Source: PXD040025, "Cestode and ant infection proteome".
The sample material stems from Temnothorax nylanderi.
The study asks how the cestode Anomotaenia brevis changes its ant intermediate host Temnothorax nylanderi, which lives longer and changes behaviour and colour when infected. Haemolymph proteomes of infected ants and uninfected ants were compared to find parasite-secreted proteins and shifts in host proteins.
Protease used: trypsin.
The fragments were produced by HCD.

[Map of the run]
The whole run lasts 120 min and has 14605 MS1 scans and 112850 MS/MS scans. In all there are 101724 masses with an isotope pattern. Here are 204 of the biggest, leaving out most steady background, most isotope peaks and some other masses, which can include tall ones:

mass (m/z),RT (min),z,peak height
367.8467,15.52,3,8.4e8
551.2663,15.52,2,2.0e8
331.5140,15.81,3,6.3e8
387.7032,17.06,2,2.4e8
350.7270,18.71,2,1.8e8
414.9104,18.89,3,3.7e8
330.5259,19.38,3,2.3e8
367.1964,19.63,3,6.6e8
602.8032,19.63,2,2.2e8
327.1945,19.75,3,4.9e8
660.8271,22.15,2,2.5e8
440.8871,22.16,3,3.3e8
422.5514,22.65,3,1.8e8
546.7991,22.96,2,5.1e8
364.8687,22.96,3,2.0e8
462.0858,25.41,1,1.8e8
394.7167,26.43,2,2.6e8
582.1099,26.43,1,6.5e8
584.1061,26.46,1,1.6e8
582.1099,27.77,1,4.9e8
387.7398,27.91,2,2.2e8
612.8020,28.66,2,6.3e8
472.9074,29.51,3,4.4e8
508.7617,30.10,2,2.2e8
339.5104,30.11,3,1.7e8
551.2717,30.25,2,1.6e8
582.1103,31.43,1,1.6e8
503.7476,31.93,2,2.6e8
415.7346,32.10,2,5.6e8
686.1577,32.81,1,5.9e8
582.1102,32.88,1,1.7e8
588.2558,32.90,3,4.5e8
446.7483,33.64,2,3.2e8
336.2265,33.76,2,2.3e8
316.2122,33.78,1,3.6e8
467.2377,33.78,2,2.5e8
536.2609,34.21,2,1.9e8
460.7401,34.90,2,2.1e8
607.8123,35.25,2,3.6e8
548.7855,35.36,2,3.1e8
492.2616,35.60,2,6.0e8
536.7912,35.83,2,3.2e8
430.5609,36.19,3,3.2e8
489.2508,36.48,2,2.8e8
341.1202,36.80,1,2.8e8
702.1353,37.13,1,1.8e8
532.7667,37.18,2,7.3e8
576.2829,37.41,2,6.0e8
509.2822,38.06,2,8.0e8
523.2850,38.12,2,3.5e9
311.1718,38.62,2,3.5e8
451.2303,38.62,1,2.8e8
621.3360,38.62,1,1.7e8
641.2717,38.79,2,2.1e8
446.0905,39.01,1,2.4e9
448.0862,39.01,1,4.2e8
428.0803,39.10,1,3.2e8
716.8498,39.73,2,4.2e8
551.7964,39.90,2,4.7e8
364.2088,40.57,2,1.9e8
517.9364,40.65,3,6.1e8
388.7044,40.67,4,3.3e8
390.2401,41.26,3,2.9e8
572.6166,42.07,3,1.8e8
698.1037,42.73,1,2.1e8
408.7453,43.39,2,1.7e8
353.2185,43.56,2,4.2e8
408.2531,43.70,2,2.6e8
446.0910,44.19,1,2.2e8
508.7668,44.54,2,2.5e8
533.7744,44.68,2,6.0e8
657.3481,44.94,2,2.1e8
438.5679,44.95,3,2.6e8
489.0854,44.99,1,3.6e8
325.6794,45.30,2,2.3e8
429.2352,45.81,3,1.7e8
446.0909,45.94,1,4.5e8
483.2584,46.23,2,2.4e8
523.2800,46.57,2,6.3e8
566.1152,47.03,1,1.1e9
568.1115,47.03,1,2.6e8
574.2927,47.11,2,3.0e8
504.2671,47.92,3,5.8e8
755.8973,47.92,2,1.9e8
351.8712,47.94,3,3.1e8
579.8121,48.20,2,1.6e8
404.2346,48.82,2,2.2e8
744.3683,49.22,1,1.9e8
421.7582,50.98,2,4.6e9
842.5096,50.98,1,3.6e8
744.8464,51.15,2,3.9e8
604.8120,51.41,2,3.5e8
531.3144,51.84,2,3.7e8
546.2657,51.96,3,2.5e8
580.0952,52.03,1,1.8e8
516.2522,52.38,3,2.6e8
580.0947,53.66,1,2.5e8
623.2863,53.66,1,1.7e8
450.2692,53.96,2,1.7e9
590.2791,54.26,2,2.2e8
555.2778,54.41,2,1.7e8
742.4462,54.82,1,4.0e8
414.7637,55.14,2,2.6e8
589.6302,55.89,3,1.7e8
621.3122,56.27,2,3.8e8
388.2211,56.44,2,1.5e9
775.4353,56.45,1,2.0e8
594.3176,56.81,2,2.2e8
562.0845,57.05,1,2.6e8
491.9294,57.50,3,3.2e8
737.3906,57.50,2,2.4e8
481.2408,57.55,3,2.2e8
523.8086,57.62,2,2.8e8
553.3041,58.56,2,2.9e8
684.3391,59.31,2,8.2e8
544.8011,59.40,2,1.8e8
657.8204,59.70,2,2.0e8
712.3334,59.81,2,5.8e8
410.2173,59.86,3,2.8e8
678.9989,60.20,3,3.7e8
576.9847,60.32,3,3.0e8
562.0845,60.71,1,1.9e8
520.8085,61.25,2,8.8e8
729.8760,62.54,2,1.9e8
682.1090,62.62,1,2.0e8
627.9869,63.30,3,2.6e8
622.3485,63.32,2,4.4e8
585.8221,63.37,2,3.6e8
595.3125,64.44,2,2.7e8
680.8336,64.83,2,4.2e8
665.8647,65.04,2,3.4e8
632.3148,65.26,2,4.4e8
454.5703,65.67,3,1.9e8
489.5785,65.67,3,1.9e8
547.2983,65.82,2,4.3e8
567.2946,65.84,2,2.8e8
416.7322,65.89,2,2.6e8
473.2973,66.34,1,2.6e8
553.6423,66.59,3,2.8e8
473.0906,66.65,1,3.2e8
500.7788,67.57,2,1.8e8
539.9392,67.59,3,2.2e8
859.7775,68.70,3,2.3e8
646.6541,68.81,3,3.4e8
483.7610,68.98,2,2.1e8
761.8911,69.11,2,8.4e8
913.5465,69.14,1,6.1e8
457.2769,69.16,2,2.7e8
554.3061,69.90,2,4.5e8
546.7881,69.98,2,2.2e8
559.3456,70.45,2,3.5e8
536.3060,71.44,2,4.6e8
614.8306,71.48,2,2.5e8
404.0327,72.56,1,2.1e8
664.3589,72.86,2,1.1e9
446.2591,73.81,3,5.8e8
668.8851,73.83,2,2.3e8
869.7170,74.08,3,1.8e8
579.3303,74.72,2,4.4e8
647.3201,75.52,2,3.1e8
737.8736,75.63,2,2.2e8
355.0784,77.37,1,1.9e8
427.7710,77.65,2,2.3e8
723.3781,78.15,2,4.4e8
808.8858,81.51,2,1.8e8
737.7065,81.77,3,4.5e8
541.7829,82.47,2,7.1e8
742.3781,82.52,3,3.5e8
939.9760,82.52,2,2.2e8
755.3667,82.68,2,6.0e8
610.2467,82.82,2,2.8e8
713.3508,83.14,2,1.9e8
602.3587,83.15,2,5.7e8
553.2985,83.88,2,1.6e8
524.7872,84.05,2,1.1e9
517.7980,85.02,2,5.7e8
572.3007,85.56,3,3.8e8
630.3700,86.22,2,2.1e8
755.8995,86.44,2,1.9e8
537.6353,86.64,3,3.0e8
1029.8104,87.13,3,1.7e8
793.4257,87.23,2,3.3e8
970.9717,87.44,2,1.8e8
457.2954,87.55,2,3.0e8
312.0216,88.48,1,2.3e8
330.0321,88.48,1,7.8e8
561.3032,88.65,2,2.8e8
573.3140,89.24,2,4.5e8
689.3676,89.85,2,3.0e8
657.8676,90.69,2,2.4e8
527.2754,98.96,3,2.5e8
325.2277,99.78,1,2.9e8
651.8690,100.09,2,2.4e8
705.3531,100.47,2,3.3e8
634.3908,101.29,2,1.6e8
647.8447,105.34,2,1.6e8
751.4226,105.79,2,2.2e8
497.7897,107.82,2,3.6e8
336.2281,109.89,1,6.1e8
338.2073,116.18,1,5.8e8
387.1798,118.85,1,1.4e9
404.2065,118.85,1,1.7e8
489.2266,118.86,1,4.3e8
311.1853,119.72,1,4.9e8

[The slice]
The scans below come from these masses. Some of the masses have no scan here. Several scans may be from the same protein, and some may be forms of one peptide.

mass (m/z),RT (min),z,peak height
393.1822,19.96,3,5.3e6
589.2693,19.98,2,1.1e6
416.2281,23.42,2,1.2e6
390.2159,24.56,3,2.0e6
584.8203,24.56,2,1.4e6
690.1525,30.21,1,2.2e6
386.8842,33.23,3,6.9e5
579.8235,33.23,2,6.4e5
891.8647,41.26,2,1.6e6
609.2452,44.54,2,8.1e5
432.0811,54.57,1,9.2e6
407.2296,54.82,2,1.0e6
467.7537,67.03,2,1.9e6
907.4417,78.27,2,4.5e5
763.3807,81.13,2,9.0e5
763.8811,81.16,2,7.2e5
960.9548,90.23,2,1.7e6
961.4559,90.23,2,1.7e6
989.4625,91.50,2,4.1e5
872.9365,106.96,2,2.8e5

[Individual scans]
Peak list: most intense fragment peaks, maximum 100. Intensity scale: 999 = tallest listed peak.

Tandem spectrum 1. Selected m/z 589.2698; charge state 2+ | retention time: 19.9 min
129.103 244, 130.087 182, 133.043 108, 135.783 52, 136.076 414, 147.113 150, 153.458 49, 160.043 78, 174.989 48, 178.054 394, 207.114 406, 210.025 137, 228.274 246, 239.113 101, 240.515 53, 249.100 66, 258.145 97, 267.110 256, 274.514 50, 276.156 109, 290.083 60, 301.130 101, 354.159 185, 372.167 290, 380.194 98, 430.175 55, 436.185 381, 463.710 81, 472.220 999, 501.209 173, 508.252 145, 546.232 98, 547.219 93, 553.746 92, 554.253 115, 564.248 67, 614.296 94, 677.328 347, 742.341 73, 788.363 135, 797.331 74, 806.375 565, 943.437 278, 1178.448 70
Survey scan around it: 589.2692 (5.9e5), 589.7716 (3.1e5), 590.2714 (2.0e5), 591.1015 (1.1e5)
Peptide candidates:
1) AYHELQC[Carbamidomethyl]EK [very high, 99%]
From: Fibrillin-3 (DBV15_04486, A0A4S2KB25, Temnothorax longispinosus)
Peak assignments:
ion	m/z
y1-18	129.103
y1-17	130.087
Imm-C(cam)	133.043
Imm-Y	136.076
y1	147.113
a2	207.114
int HE-28	239.113
int HE-18	249.100
y2-18	258.145
int HE	267.110
y2	276.156
int C[Carbamidomethyl]E	290.083
int YH	301.130
b3-18	354.159
b3	372.167
int HEL	380.194
int YHE	430.175
y3	436.185
y7-17(2+)	463.710
y7(2+)	472.220
b4	501.209
int HELQ	508.252
y4-18	546.232
y4-17	547.219
y8(2+)	553.746
y8(2+) isotope	554.253
y4	564.248
b5	614.296
y5	677.328
b6	742.341
y6-18	788.363
y6	806.375
y7	943.437

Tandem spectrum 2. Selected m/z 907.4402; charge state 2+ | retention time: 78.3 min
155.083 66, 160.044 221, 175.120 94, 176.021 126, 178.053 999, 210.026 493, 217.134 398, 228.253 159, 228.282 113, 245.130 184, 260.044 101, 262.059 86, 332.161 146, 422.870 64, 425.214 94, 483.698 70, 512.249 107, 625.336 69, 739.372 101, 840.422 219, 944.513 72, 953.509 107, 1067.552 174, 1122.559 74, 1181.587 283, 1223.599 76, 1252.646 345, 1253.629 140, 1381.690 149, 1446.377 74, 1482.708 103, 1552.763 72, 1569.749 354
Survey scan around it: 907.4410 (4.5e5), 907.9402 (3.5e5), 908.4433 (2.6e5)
Peptide candidates:
1) PFSTEANNLTNLSSYR [very high, 99%]
From: Carboxylic ester hydrolase (DBV15_00977, A0A4S2JE34, Temnothorax longispinosus)
Peak assignments:
ion	m/z
y1	175.120
a2	217.134
b2	245.130
b3	332.161
y3	425.214
y4	512.249
y5	625.336
y6	739.372
y7	840.422
y8	953.509
y9	1067.552
y10	1181.587
y11	1252.646
y12	1381.690
y13	1482.708
y14	1569.749

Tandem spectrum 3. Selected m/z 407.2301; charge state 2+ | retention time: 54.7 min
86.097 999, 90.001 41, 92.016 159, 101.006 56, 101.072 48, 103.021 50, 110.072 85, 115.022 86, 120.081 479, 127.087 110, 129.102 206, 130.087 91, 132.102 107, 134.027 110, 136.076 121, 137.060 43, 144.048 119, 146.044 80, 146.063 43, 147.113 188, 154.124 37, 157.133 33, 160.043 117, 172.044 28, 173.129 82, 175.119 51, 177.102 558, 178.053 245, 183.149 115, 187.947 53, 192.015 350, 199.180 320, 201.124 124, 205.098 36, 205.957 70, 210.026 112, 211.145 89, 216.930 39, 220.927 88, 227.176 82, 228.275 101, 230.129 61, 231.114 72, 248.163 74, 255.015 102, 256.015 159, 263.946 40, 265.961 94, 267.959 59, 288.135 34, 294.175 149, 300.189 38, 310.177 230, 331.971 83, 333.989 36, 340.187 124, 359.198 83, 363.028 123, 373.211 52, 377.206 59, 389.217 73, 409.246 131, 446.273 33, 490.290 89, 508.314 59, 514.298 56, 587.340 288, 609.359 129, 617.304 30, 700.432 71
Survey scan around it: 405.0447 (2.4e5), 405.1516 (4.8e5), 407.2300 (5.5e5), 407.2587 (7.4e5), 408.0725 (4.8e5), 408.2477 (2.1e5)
Peptide candidates:
1) GFTVVYK [very high, 98%]
From: Carboxylic ester hydrolase (DBV15_00977, A0A4S2JE34, Temnothorax longispinosus)
Peak assignments:
ion	m/z
Imm-F	120.081
y1-18	129.102
y1-17	130.087
Imm-Y	136.076
y1	147.113
a2	177.102
b2	205.098
b3-18	288.135
y2	310.177
y3	409.246
y4	508.314
y5	609.359

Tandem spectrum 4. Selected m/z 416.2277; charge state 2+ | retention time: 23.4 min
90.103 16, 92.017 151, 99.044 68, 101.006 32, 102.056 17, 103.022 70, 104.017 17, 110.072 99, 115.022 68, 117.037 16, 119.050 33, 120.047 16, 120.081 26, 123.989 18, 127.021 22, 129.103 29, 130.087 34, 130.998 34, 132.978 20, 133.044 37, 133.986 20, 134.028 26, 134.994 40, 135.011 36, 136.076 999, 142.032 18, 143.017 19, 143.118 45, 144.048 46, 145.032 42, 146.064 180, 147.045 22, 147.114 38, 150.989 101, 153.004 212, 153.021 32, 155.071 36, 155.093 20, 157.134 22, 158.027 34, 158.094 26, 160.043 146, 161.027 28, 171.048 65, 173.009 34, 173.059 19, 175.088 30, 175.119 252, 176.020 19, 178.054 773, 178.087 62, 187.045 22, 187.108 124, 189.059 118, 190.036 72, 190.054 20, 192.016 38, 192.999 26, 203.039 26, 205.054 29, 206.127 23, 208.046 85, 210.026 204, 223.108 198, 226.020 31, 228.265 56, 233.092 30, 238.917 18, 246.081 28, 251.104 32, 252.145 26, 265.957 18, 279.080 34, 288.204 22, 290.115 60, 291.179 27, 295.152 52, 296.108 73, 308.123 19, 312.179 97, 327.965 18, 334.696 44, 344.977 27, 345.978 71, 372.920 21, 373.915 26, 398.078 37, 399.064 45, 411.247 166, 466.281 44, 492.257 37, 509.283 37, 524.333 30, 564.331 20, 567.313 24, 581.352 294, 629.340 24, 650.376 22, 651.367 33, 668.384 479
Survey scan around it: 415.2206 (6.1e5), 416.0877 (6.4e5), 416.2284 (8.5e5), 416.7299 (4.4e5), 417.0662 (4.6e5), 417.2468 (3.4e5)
Peptide candidates:
1) YSGLVHR [very high, 99%]
From: Carboxylic ester hydrolase (DBV15_00977, A0A4S2JE34, Temnothorax longispinosus)
Peak assignments:
ion	m/z
Imm-H	110.072
Imm-Y	136.076
y1-17	158.094
y1	175.119
a2	223.108
b2-18	233.092
b2	251.104
b3-18	290.115
y5(2+)	291.179
y2-17	295.152
b3	308.123
y2	312.179
y6(2+)	334.696
y3	411.247
y4	524.333
y5-17	564.331
y5	581.352
y6-18	650.376
y6	668.384

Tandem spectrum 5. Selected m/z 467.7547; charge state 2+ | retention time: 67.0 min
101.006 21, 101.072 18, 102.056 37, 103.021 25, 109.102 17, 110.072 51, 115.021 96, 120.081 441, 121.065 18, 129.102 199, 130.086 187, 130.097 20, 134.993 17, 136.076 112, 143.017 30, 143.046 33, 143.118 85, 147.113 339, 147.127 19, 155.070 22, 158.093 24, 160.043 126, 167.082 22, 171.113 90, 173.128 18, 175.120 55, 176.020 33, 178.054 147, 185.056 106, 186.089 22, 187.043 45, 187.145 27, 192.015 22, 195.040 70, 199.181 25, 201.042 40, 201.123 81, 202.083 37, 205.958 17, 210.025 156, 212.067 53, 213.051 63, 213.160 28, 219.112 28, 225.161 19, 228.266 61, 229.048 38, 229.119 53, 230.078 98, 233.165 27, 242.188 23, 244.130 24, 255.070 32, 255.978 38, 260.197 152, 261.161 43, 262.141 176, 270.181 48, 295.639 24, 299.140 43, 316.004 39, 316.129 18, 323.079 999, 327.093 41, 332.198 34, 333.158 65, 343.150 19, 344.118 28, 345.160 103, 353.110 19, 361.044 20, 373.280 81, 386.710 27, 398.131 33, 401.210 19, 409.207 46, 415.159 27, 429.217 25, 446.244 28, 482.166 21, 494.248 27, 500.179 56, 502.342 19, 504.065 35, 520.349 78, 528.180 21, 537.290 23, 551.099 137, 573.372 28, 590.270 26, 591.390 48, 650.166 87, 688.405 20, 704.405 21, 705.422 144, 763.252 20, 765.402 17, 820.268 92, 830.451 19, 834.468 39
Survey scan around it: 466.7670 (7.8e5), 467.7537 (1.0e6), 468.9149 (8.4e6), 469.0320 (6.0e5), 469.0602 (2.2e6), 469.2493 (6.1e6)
Peptide candidates:
1) DNNAFLLK [very high, 99%]
From: Carboxylic ester hydrolase (DBV15_00977, A0A4S2JE34, Temnothorax longispinosus)
Peak assignments:
ion	m/z
Imm-F	120.081
y1-18	129.102
y1-17	130.086
y1	147.113
a2	202.083
b2-18	212.067
b2-17	213.051
b2	230.078
y2-18	242.188
y2	260.197
a3	316.129
b3-17	327.093
int AFL	332.198
int NAF	333.158
b3	344.118
y3	373.280
b4-17	398.131
b4	415.159
y4-18	502.342
y4	520.349
y5	591.390
y6-17	688.405
y6	705.422

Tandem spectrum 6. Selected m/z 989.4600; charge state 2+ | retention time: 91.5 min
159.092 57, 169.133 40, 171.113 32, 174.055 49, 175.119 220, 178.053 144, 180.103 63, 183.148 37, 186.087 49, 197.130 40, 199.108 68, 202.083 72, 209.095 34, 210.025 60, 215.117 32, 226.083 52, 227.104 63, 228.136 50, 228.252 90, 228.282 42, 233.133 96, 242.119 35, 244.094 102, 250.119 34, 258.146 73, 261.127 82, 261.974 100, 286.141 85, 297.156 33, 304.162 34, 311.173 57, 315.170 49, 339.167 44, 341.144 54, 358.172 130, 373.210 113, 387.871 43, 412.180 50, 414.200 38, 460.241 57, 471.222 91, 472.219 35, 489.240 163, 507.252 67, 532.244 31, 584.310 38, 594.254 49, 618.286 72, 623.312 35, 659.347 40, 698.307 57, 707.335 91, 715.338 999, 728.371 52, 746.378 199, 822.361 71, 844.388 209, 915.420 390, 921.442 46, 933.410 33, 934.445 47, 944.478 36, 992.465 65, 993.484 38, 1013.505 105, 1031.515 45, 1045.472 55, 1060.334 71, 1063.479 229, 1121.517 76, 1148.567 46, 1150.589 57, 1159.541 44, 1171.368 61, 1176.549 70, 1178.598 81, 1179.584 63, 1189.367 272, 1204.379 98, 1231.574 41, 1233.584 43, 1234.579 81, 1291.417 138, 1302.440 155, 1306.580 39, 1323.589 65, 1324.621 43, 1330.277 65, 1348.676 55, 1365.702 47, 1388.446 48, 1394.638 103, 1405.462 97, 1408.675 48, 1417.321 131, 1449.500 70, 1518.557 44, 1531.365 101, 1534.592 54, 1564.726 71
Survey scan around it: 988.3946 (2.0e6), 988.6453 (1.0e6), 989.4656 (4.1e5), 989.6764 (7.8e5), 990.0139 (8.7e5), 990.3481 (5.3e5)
Peptide candidates:
1) [Carbamidomethyl]-VEQGLC[Carbamidomethyl]LEAVDIC[Carbamidomethyl]C[Carbamidomethyl]VR [very low, 35%]
2) anything else [moderate, 65%]
From: Fibrillin-3 (DBV15_04486, A0A4S2KB25, Temnothorax longispinosus), if the peptide is right
Peak assignments:
ion	m/z
y1	175.119
a2	258.146
b2	286.141
b3	414.200
b4	471.222
b5	584.310
y4	594.254
y5	707.335
y6	822.361
y7	921.442
y8	992.465
y9	1121.517
y10	1234.579
y11	1394.638
y13	1564.726

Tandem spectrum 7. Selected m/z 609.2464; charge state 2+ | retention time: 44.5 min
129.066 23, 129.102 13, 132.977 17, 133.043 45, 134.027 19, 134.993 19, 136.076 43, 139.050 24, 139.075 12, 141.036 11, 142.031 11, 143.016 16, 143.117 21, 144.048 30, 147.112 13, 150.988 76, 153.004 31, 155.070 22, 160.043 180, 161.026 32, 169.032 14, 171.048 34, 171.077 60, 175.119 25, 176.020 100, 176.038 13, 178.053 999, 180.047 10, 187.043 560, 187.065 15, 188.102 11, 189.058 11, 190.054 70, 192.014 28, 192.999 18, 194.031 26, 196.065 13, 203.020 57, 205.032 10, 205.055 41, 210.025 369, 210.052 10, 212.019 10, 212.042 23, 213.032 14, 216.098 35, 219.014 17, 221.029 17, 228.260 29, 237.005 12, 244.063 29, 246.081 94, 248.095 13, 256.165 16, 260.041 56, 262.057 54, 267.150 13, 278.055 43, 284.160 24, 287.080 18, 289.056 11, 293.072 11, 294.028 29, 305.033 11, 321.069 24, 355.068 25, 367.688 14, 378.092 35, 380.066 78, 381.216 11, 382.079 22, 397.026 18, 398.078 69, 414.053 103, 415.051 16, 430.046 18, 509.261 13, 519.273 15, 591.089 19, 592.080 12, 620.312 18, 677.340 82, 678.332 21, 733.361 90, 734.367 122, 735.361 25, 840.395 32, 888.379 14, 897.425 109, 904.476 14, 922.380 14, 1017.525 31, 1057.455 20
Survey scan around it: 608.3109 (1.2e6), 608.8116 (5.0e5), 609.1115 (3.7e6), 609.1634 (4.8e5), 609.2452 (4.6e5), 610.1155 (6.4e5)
Peptide candidates:
1) C[Carbamidomethyl]C[Carbamidomethyl]GYGTSWAR [high, 90%]
From: Fibrillin-3 (DBV15_04486, A0A4S2KB25, Temnothorax longispinosus)
Peak assignments:
ion	m/z
a1	133.043
Imm-Y	136.076
y1	175.119
a2	293.072
b2	321.069
b3	378.092
y4	519.273
y5	620.312
y6	677.340
y7	840.395
y8	897.425
y9	1057.455

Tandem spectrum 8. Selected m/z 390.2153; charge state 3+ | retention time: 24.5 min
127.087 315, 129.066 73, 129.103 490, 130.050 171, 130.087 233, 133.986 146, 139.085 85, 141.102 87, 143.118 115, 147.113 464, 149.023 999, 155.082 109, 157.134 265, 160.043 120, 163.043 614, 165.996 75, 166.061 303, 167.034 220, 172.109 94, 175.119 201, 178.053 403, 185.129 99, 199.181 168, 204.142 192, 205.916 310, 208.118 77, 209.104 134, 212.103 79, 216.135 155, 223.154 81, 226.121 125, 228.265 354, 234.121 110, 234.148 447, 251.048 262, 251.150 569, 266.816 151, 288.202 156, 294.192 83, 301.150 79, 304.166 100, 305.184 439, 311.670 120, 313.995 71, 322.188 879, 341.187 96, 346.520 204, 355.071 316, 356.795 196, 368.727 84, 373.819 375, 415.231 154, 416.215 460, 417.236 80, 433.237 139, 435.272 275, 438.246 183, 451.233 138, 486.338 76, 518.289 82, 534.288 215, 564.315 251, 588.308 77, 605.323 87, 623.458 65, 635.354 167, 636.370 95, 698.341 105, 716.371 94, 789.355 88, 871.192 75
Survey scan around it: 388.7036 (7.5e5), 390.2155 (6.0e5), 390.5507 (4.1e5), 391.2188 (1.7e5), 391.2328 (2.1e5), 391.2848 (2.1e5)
Peptide candidates:
1) IHAIEATQASK [very high, 99%]
From: transketolase (LOC112468349, A0A6J1REP7, Temnothorax curvispinosus)
Peak assignments:
ion	m/z
y1-18	129.103
y1-17	130.087
y1	147.113
y4-18(2+)	208.118
y2-18	216.135
a2	223.154
y2	234.148
b2	251.150
a3	294.192
int ATQ	301.150
y3	305.184
b3	322.188
y4-18	415.231
y4-17	416.215
y4	433.237
b4	435.272
y9-17(2+)	451.233
y5	534.288
b5	564.315
y6-17	588.308
y6	605.323
b6	635.354
y7-18	716.371

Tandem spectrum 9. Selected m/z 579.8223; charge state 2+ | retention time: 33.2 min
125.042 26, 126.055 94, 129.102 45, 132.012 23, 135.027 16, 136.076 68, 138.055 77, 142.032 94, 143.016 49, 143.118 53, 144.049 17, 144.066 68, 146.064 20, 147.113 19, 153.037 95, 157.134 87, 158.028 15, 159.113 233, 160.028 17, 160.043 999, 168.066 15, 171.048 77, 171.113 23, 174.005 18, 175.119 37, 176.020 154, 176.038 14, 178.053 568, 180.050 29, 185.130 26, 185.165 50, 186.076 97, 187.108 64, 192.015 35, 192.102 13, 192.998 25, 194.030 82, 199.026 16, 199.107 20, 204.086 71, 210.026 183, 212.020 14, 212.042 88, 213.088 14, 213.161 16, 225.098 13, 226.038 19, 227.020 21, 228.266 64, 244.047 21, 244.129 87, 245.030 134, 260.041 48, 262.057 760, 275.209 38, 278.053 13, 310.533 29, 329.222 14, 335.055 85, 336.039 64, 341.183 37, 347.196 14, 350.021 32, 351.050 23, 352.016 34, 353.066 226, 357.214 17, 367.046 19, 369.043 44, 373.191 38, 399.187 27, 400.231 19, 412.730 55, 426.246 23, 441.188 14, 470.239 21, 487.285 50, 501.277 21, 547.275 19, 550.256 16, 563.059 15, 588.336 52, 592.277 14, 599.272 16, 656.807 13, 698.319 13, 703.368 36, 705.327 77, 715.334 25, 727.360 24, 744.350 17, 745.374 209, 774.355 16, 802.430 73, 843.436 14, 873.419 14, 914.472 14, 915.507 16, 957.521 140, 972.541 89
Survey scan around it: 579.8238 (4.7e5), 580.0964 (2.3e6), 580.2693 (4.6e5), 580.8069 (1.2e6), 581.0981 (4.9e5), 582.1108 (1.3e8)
Peptide candidates:
1) SVGIVDTPDKK [high, 90%]
From: Carboxylic ester hydrolase (DBV15_00977, A0A4S2JE34, Temnothorax longispinosus)
Peak assignments:
ion	m/z
y1-18	129.102
y1	147.113
a2	159.113
b2	187.108
b3	244.129
y2	275.209
b4	357.214
y4	487.285
y5	588.336
y6	703.368
y7	802.430
y8	915.507
y9	972.541

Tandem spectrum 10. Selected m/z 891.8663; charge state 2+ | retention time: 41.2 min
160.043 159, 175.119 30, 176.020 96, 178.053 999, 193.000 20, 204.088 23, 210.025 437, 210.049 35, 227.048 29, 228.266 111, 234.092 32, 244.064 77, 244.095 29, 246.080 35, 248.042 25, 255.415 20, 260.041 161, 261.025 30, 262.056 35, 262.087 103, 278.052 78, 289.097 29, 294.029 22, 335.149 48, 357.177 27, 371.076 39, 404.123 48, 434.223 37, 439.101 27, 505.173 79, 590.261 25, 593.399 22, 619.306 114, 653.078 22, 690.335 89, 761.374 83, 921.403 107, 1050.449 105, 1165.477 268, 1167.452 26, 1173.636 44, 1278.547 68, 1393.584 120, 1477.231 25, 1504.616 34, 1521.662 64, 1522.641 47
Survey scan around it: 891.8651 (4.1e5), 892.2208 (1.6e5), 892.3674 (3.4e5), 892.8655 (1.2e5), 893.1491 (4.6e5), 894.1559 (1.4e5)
Peptide candidates:
1) TC[Carbamidomethyl]QDIDEC[Carbamidomethyl]AAGQVC[Carbamidomethyl]R [very high, 99%]
From: a variant or close relative of Fibrillin-3 (DBV15_04486, A0A4S2KB25, Temnothorax longispinosus)
Peak assignments:
ion	m/z
y1	175.119
a2	234.092
b2	262.087
y2	335.149
int QDI	357.177
int C[Carbamidomethyl]QD	404.123
y3	434.223
b4	505.173
y5	619.306
y6	690.335
y7	761.374
y8	921.403
y9	1050.449
y10	1165.477
y11	1278.547
y12	1393.584
y13-17	1504.616
y13	1521.662

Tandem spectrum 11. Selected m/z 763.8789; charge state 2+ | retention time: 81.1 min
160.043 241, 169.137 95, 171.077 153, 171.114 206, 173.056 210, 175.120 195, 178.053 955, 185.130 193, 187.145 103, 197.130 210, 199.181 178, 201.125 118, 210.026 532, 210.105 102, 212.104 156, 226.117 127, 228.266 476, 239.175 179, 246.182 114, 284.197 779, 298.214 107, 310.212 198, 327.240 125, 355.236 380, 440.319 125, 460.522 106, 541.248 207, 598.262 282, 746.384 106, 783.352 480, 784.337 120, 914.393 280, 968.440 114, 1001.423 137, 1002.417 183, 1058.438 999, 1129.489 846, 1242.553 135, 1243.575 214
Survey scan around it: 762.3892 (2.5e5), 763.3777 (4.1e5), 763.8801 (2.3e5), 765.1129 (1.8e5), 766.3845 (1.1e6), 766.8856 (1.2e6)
Peptide candidates:
1) LGILAGSMGQGC[Carbamidomethyl]SFK picked at isotope +1 [very high, 99%]
From: Fibrillin-3 (DBV15_04486, A0A4S2KB25, Temnothorax longispinosus)
Peak assignments:
ion	m/z
b2	171.114
int LA	185.130
b3	284.197
int ILA	298.214
int GILA	355.236
y4	541.248
y5	598.262
y7	783.352
y8	914.393
y9	1001.423
y10	1058.438
y11	1129.489
y12	1242.553

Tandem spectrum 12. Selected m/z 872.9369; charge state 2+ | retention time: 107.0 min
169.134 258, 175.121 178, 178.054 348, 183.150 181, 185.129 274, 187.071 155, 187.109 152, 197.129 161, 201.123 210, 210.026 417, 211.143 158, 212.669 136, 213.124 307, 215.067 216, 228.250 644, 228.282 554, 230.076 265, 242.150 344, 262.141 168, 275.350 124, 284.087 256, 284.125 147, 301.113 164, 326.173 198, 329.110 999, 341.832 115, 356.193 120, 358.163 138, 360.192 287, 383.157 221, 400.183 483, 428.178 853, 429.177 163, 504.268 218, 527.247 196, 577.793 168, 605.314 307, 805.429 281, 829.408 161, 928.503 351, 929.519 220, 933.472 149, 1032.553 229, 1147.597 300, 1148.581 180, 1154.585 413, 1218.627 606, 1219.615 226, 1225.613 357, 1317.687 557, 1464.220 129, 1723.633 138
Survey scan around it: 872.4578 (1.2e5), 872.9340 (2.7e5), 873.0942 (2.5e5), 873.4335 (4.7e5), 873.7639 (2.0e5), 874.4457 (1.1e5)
Peptide candidates:
1) [Acetyl]-GDNVVADVQSLTLEDK [very high, 99%]
From: threonine--tRNA ligase (LOC112457022, A0A6J1Q1Y1, Temnothorax curvispinosus)
Peak assignments:
ion	m/z
a2	187.071
b2	215.067
y2	262.141
a3	301.113
b3	329.110
int LED	358.163
a4	400.183
b4	428.178
y4	504.268
b5	527.247
y5	605.314
y7	805.429
y9	1032.553
y10	1147.597
y11	1218.627
y12	1317.687

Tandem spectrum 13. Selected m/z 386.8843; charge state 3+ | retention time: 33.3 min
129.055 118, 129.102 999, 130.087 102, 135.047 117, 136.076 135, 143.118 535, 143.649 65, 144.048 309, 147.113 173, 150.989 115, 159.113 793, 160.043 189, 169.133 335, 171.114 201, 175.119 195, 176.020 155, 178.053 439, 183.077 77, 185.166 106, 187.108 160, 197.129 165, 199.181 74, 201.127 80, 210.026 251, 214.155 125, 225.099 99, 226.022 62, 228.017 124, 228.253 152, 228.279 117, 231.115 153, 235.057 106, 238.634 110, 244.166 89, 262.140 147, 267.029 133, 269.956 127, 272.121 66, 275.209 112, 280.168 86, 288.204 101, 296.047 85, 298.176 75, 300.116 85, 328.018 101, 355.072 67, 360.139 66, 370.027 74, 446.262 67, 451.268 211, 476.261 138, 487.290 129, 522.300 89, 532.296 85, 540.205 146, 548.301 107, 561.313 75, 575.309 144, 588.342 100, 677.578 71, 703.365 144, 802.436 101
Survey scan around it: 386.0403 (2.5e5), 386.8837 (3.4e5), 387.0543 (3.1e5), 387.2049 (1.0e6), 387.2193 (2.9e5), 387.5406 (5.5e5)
The same neutral mass as scan 9, in a different charge state and at about the same time. The peaks in common include that scan's b2, y1, y2, y4, y5, y6 and y7.
Peptide candidates:
1) SVGIVDTPDKK [very high, 99%]
From: Carboxylic ester hydrolase (DBV15_00977, A0A4S2JE34, Temnothorax longispinosus)
Peak assignments:
ion	m/z
y1-18	129.102
y1-17	130.087
y1	147.113
a2	159.113
b2	187.108
y2	275.209
y4	487.290
y5	588.342
y6	703.365
y7	802.436

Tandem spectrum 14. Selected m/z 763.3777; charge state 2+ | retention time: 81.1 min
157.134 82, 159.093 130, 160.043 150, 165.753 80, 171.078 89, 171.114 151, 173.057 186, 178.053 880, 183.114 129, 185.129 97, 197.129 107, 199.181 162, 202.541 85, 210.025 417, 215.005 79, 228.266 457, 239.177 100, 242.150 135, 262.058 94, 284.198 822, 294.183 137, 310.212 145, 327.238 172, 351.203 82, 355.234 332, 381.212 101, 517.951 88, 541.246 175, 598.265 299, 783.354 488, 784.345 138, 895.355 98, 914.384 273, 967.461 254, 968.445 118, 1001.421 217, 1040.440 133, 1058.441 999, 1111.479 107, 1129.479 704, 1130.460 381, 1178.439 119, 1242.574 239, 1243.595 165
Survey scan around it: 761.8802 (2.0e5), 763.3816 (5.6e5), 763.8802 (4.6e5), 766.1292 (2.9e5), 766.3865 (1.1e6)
Peptide candidates:
1) LGILAGSMGQGC[Carbamidomethyl]SFK [very high, 99%]
From: Fibrillin-3 (DBV15_04486, A0A4S2KB25, Temnothorax longispinosus)
Peak assignments:
ion	m/z
int LA-28	157.134
b2	171.114
int LA	185.129
int LAG	242.150
b3	284.198
y2	294.183
int GILA	355.234
y3	381.212
y4	541.246
y5	598.265
y7	783.354
y8	914.384
y9	1001.421
y10-18	1040.440
y10	1058.441
y11-18	1111.479
y11	1129.479
y12	1242.574

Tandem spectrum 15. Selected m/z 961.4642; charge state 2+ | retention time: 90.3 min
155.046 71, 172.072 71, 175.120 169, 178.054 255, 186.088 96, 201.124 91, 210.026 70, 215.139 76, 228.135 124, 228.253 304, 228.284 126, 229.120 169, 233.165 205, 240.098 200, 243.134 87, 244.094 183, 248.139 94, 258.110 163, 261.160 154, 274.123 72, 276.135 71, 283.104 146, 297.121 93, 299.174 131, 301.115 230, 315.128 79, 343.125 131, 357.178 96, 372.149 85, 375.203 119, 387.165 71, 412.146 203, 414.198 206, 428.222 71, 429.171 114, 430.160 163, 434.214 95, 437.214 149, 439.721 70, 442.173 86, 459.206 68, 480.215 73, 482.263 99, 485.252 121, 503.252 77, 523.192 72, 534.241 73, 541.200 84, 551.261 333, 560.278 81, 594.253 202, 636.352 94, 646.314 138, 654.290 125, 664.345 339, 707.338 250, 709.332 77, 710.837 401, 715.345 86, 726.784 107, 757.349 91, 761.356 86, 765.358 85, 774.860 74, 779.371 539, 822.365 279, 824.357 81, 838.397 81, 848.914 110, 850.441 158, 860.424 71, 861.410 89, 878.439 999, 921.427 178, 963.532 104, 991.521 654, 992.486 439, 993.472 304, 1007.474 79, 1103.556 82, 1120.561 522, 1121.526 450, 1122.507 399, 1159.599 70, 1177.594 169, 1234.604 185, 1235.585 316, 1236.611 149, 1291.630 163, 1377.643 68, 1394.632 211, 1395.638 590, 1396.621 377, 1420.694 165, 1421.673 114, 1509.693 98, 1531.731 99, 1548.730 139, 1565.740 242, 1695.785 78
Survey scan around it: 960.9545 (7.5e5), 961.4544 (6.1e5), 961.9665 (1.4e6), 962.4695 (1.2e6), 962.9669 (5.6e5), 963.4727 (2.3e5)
Peptide candidates:
1) VEQGLC[Carbamidomethyl]LEAVDIC[Carbamidomethyl]C[Carbamidomethyl]VR picked at isotope +1 [high, 90%]
From: Fibrillin-3 (DBV15_04486, A0A4S2KB25, Temnothorax longispinosus)
Peak assignments:
ion	m/z
y1	175.120
a2	201.124
b2	229.120
b3	357.178
b4	414.198
y3	434.214
y4	594.253
y5	707.338
y6	822.365
y14-17(2+)	838.397
y7	921.427
y8	992.486
y9	1121.526
y10	1234.604
y11	1394.632
y11 isotope	1395.638

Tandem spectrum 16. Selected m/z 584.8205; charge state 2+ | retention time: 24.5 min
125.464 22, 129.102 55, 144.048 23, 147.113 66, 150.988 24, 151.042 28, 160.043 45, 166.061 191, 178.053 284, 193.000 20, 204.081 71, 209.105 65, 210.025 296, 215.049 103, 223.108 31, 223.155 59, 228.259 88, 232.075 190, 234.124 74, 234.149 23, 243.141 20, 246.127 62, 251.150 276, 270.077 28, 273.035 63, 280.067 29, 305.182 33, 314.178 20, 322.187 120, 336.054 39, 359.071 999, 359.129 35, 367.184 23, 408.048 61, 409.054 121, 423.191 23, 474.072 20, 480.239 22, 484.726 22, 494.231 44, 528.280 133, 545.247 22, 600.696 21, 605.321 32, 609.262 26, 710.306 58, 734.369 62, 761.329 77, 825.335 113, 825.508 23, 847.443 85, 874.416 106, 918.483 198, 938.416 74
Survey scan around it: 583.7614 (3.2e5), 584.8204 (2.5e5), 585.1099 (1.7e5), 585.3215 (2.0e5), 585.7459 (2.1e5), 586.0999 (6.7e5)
Same neutral mass as scan 8, at another charge and at about the same time. Recurring here: that scan's b2, b3, y1, y2, y3 and y6.
Peptide candidates:
1) IHAIEATQASK [very high, 99%]
From: transketolase (LOC112468349, A0A6J1REP7, Temnothorax curvispinosus)
Peak assignments:
ion	m/z
y1-18	129.102
y1	147.113
a2	223.155
y2	234.149
b2	251.150
y3	305.182
b3	322.187
y10(2+)	528.280
y6	605.321
y7	734.369
y8	847.443
y9	918.483

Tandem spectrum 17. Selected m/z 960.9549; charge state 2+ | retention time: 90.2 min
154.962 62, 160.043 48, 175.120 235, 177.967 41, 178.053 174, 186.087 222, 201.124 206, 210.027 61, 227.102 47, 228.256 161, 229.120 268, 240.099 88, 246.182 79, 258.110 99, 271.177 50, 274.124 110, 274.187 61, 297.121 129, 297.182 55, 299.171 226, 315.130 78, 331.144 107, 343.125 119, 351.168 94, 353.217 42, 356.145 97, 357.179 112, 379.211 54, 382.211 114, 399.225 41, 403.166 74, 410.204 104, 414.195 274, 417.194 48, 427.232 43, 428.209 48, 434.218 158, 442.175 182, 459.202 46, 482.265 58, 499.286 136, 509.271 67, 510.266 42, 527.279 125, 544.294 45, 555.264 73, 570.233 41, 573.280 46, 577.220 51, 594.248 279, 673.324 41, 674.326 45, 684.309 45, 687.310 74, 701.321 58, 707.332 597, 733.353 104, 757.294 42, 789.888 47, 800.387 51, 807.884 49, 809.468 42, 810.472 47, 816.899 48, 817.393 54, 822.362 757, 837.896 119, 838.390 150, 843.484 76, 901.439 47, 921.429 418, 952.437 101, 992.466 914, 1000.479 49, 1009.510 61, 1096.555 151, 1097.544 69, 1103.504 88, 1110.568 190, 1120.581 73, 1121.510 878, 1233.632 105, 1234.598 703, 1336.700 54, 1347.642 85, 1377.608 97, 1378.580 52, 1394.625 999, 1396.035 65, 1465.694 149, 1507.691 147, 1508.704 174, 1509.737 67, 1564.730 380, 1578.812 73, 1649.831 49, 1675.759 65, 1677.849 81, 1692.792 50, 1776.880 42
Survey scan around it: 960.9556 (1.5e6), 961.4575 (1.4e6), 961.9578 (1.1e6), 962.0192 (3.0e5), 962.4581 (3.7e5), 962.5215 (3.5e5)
Peptide candidates:
1) VEQGLC[Carbamidomethyl]LEAVDIC[Carbamidomethyl]C[Carbamidomethyl]VR [very high, 99%]
From: Fibrillin-3 (DBV15_04486, A0A4S2KB25, Temnothorax longispinosus)
Peak assignments:
ion	m/z
y1	175.120
int QG	186.087
a2	201.124
b2	229.120
int EQ-18	240.099
int EQ	258.110
int LC[Carbamidomethyl]	274.124
y2	274.187
int EQG-18	297.121
int QGL	299.171
int EQG	315.130
int GLC[Carbamidomethyl]	331.144
b3	357.179
int AVDI	399.225
int C[Carbamidomethyl]LE	403.166
b4	414.195
y3-17	417.194
y3	434.218
int QGLC[Carbamidomethyl]	459.202
a5	499.286
b5-18	509.271
b5	527.279
y4-17	577.220
y4	594.248
b6	687.310
y5	707.332
y6	822.362
y14-18(2+)	837.896
y14-17(2+)	838.390
y7	921.429
p-17(2+)	952.437
y8	992.466
b9	1000.479
y9-18	1103.504
y9	1121.510
y10	1234.598
y11-17	1377.608
y11	1394.625
y12	1507.691
y12 isotope	1508.704
y13	1564.730
y14-17	1675.759
y14	1692.792

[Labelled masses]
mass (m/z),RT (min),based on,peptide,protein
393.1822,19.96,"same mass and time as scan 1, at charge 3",AYHELQC[Carbamidomethyl]EK,Fibrillin-3 (A0A4S2KB25)
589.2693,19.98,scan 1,AYHELQC[Carbamidomethyl]EK,Fibrillin-3 (A0A4S2KB25)
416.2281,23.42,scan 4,YSGLVHR,Carboxylic ester hydrolase (A0A4S2JE34)
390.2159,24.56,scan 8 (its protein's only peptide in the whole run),IHAIEATQASK,transketolase (A0A6J1REP7) (rests on one peptide)
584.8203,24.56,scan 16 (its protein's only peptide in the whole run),IHAIEATQASK,transketolase (A0A6J1REP7) (rests on one peptide)
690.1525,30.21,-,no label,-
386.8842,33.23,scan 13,SVGIVDTPDKK,Carboxylic ester hydrolase (A0A4S2JE34)
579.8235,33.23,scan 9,SVGIVDTPDKK,Carboxylic ester hydrolase (A0A4S2JE34)
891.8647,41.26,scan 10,TC[Carbamidomethyl]QDIDEC[Carbamidomethyl]AAGQVC[Carbamidomethyl]R,a variant or close relative of Fibrillin-3 (A0A4S2KB25)
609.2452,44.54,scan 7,C[Carbamidomethyl]C[Carbamidomethyl]GYGTSWAR,Fibrillin-3 (A0A4S2KB25)
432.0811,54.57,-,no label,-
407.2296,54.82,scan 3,GFTVVYK,Carboxylic ester hydrolase (A0A4S2JE34)
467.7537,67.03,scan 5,DNNAFLLK,Carboxylic ester hydrolase (A0A4S2JE34)
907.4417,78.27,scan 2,PFSTEANNLTNLSSYR,Carboxylic ester hydrolase (A0A4S2JE34)
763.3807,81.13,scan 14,LGILAGSMGQGC[Carbamidomethyl]SFK,Fibrillin-3 (A0A4S2KB25)
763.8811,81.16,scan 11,LGILAGSMGQGC[Carbamidomethyl]SFK picked at isotope +1,Fibrillin-3 (A0A4S2KB25)
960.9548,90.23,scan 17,VEQGLC[Carbamidomethyl]LEAVDIC[Carbamidomethyl]C[Carbamidomethyl]VR,Fibrillin-3 (A0A4S2KB25)
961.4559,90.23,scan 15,VEQGLC[Carbamidomethyl]LEAVDIC[Carbamidomethyl]C[Carbamidomethyl]VR picked at isotope +1,Fibrillin-3 (A0A4S2KB25)
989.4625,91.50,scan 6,[Carbamidomethyl]-VEQGLC[Carbamidomethyl]LEAVDIC[Carbamidomethyl]C[Carbamidomethyl]VR (only a guess),"Fibrillin-3 (A0A4S2KB25), if the peptide is right"
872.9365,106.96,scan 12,[Acetyl]-GDNVVADVQSLTLEDK,threonine--tRNA ligase (A0A6J1Q1Y1)

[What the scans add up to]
- Scans 1, 7, 10, 11, 14, 15 and 17: 5 peptides of Fibrillin-3 (DBV15_04486, A0A4S2KB25, Temnothorax longispinosus) or of its close relatives. Scan 6 may belong here too.
- Scans 2, 3, 4, 5, 9 and 13: 5 peptides of Carboxylic ester hydrolase (DBV15_00977, A0A4S2JE34, Temnothorax longispinosus). These scans cover residues 537-544, 551-573 and 575-592 of its 663 residues.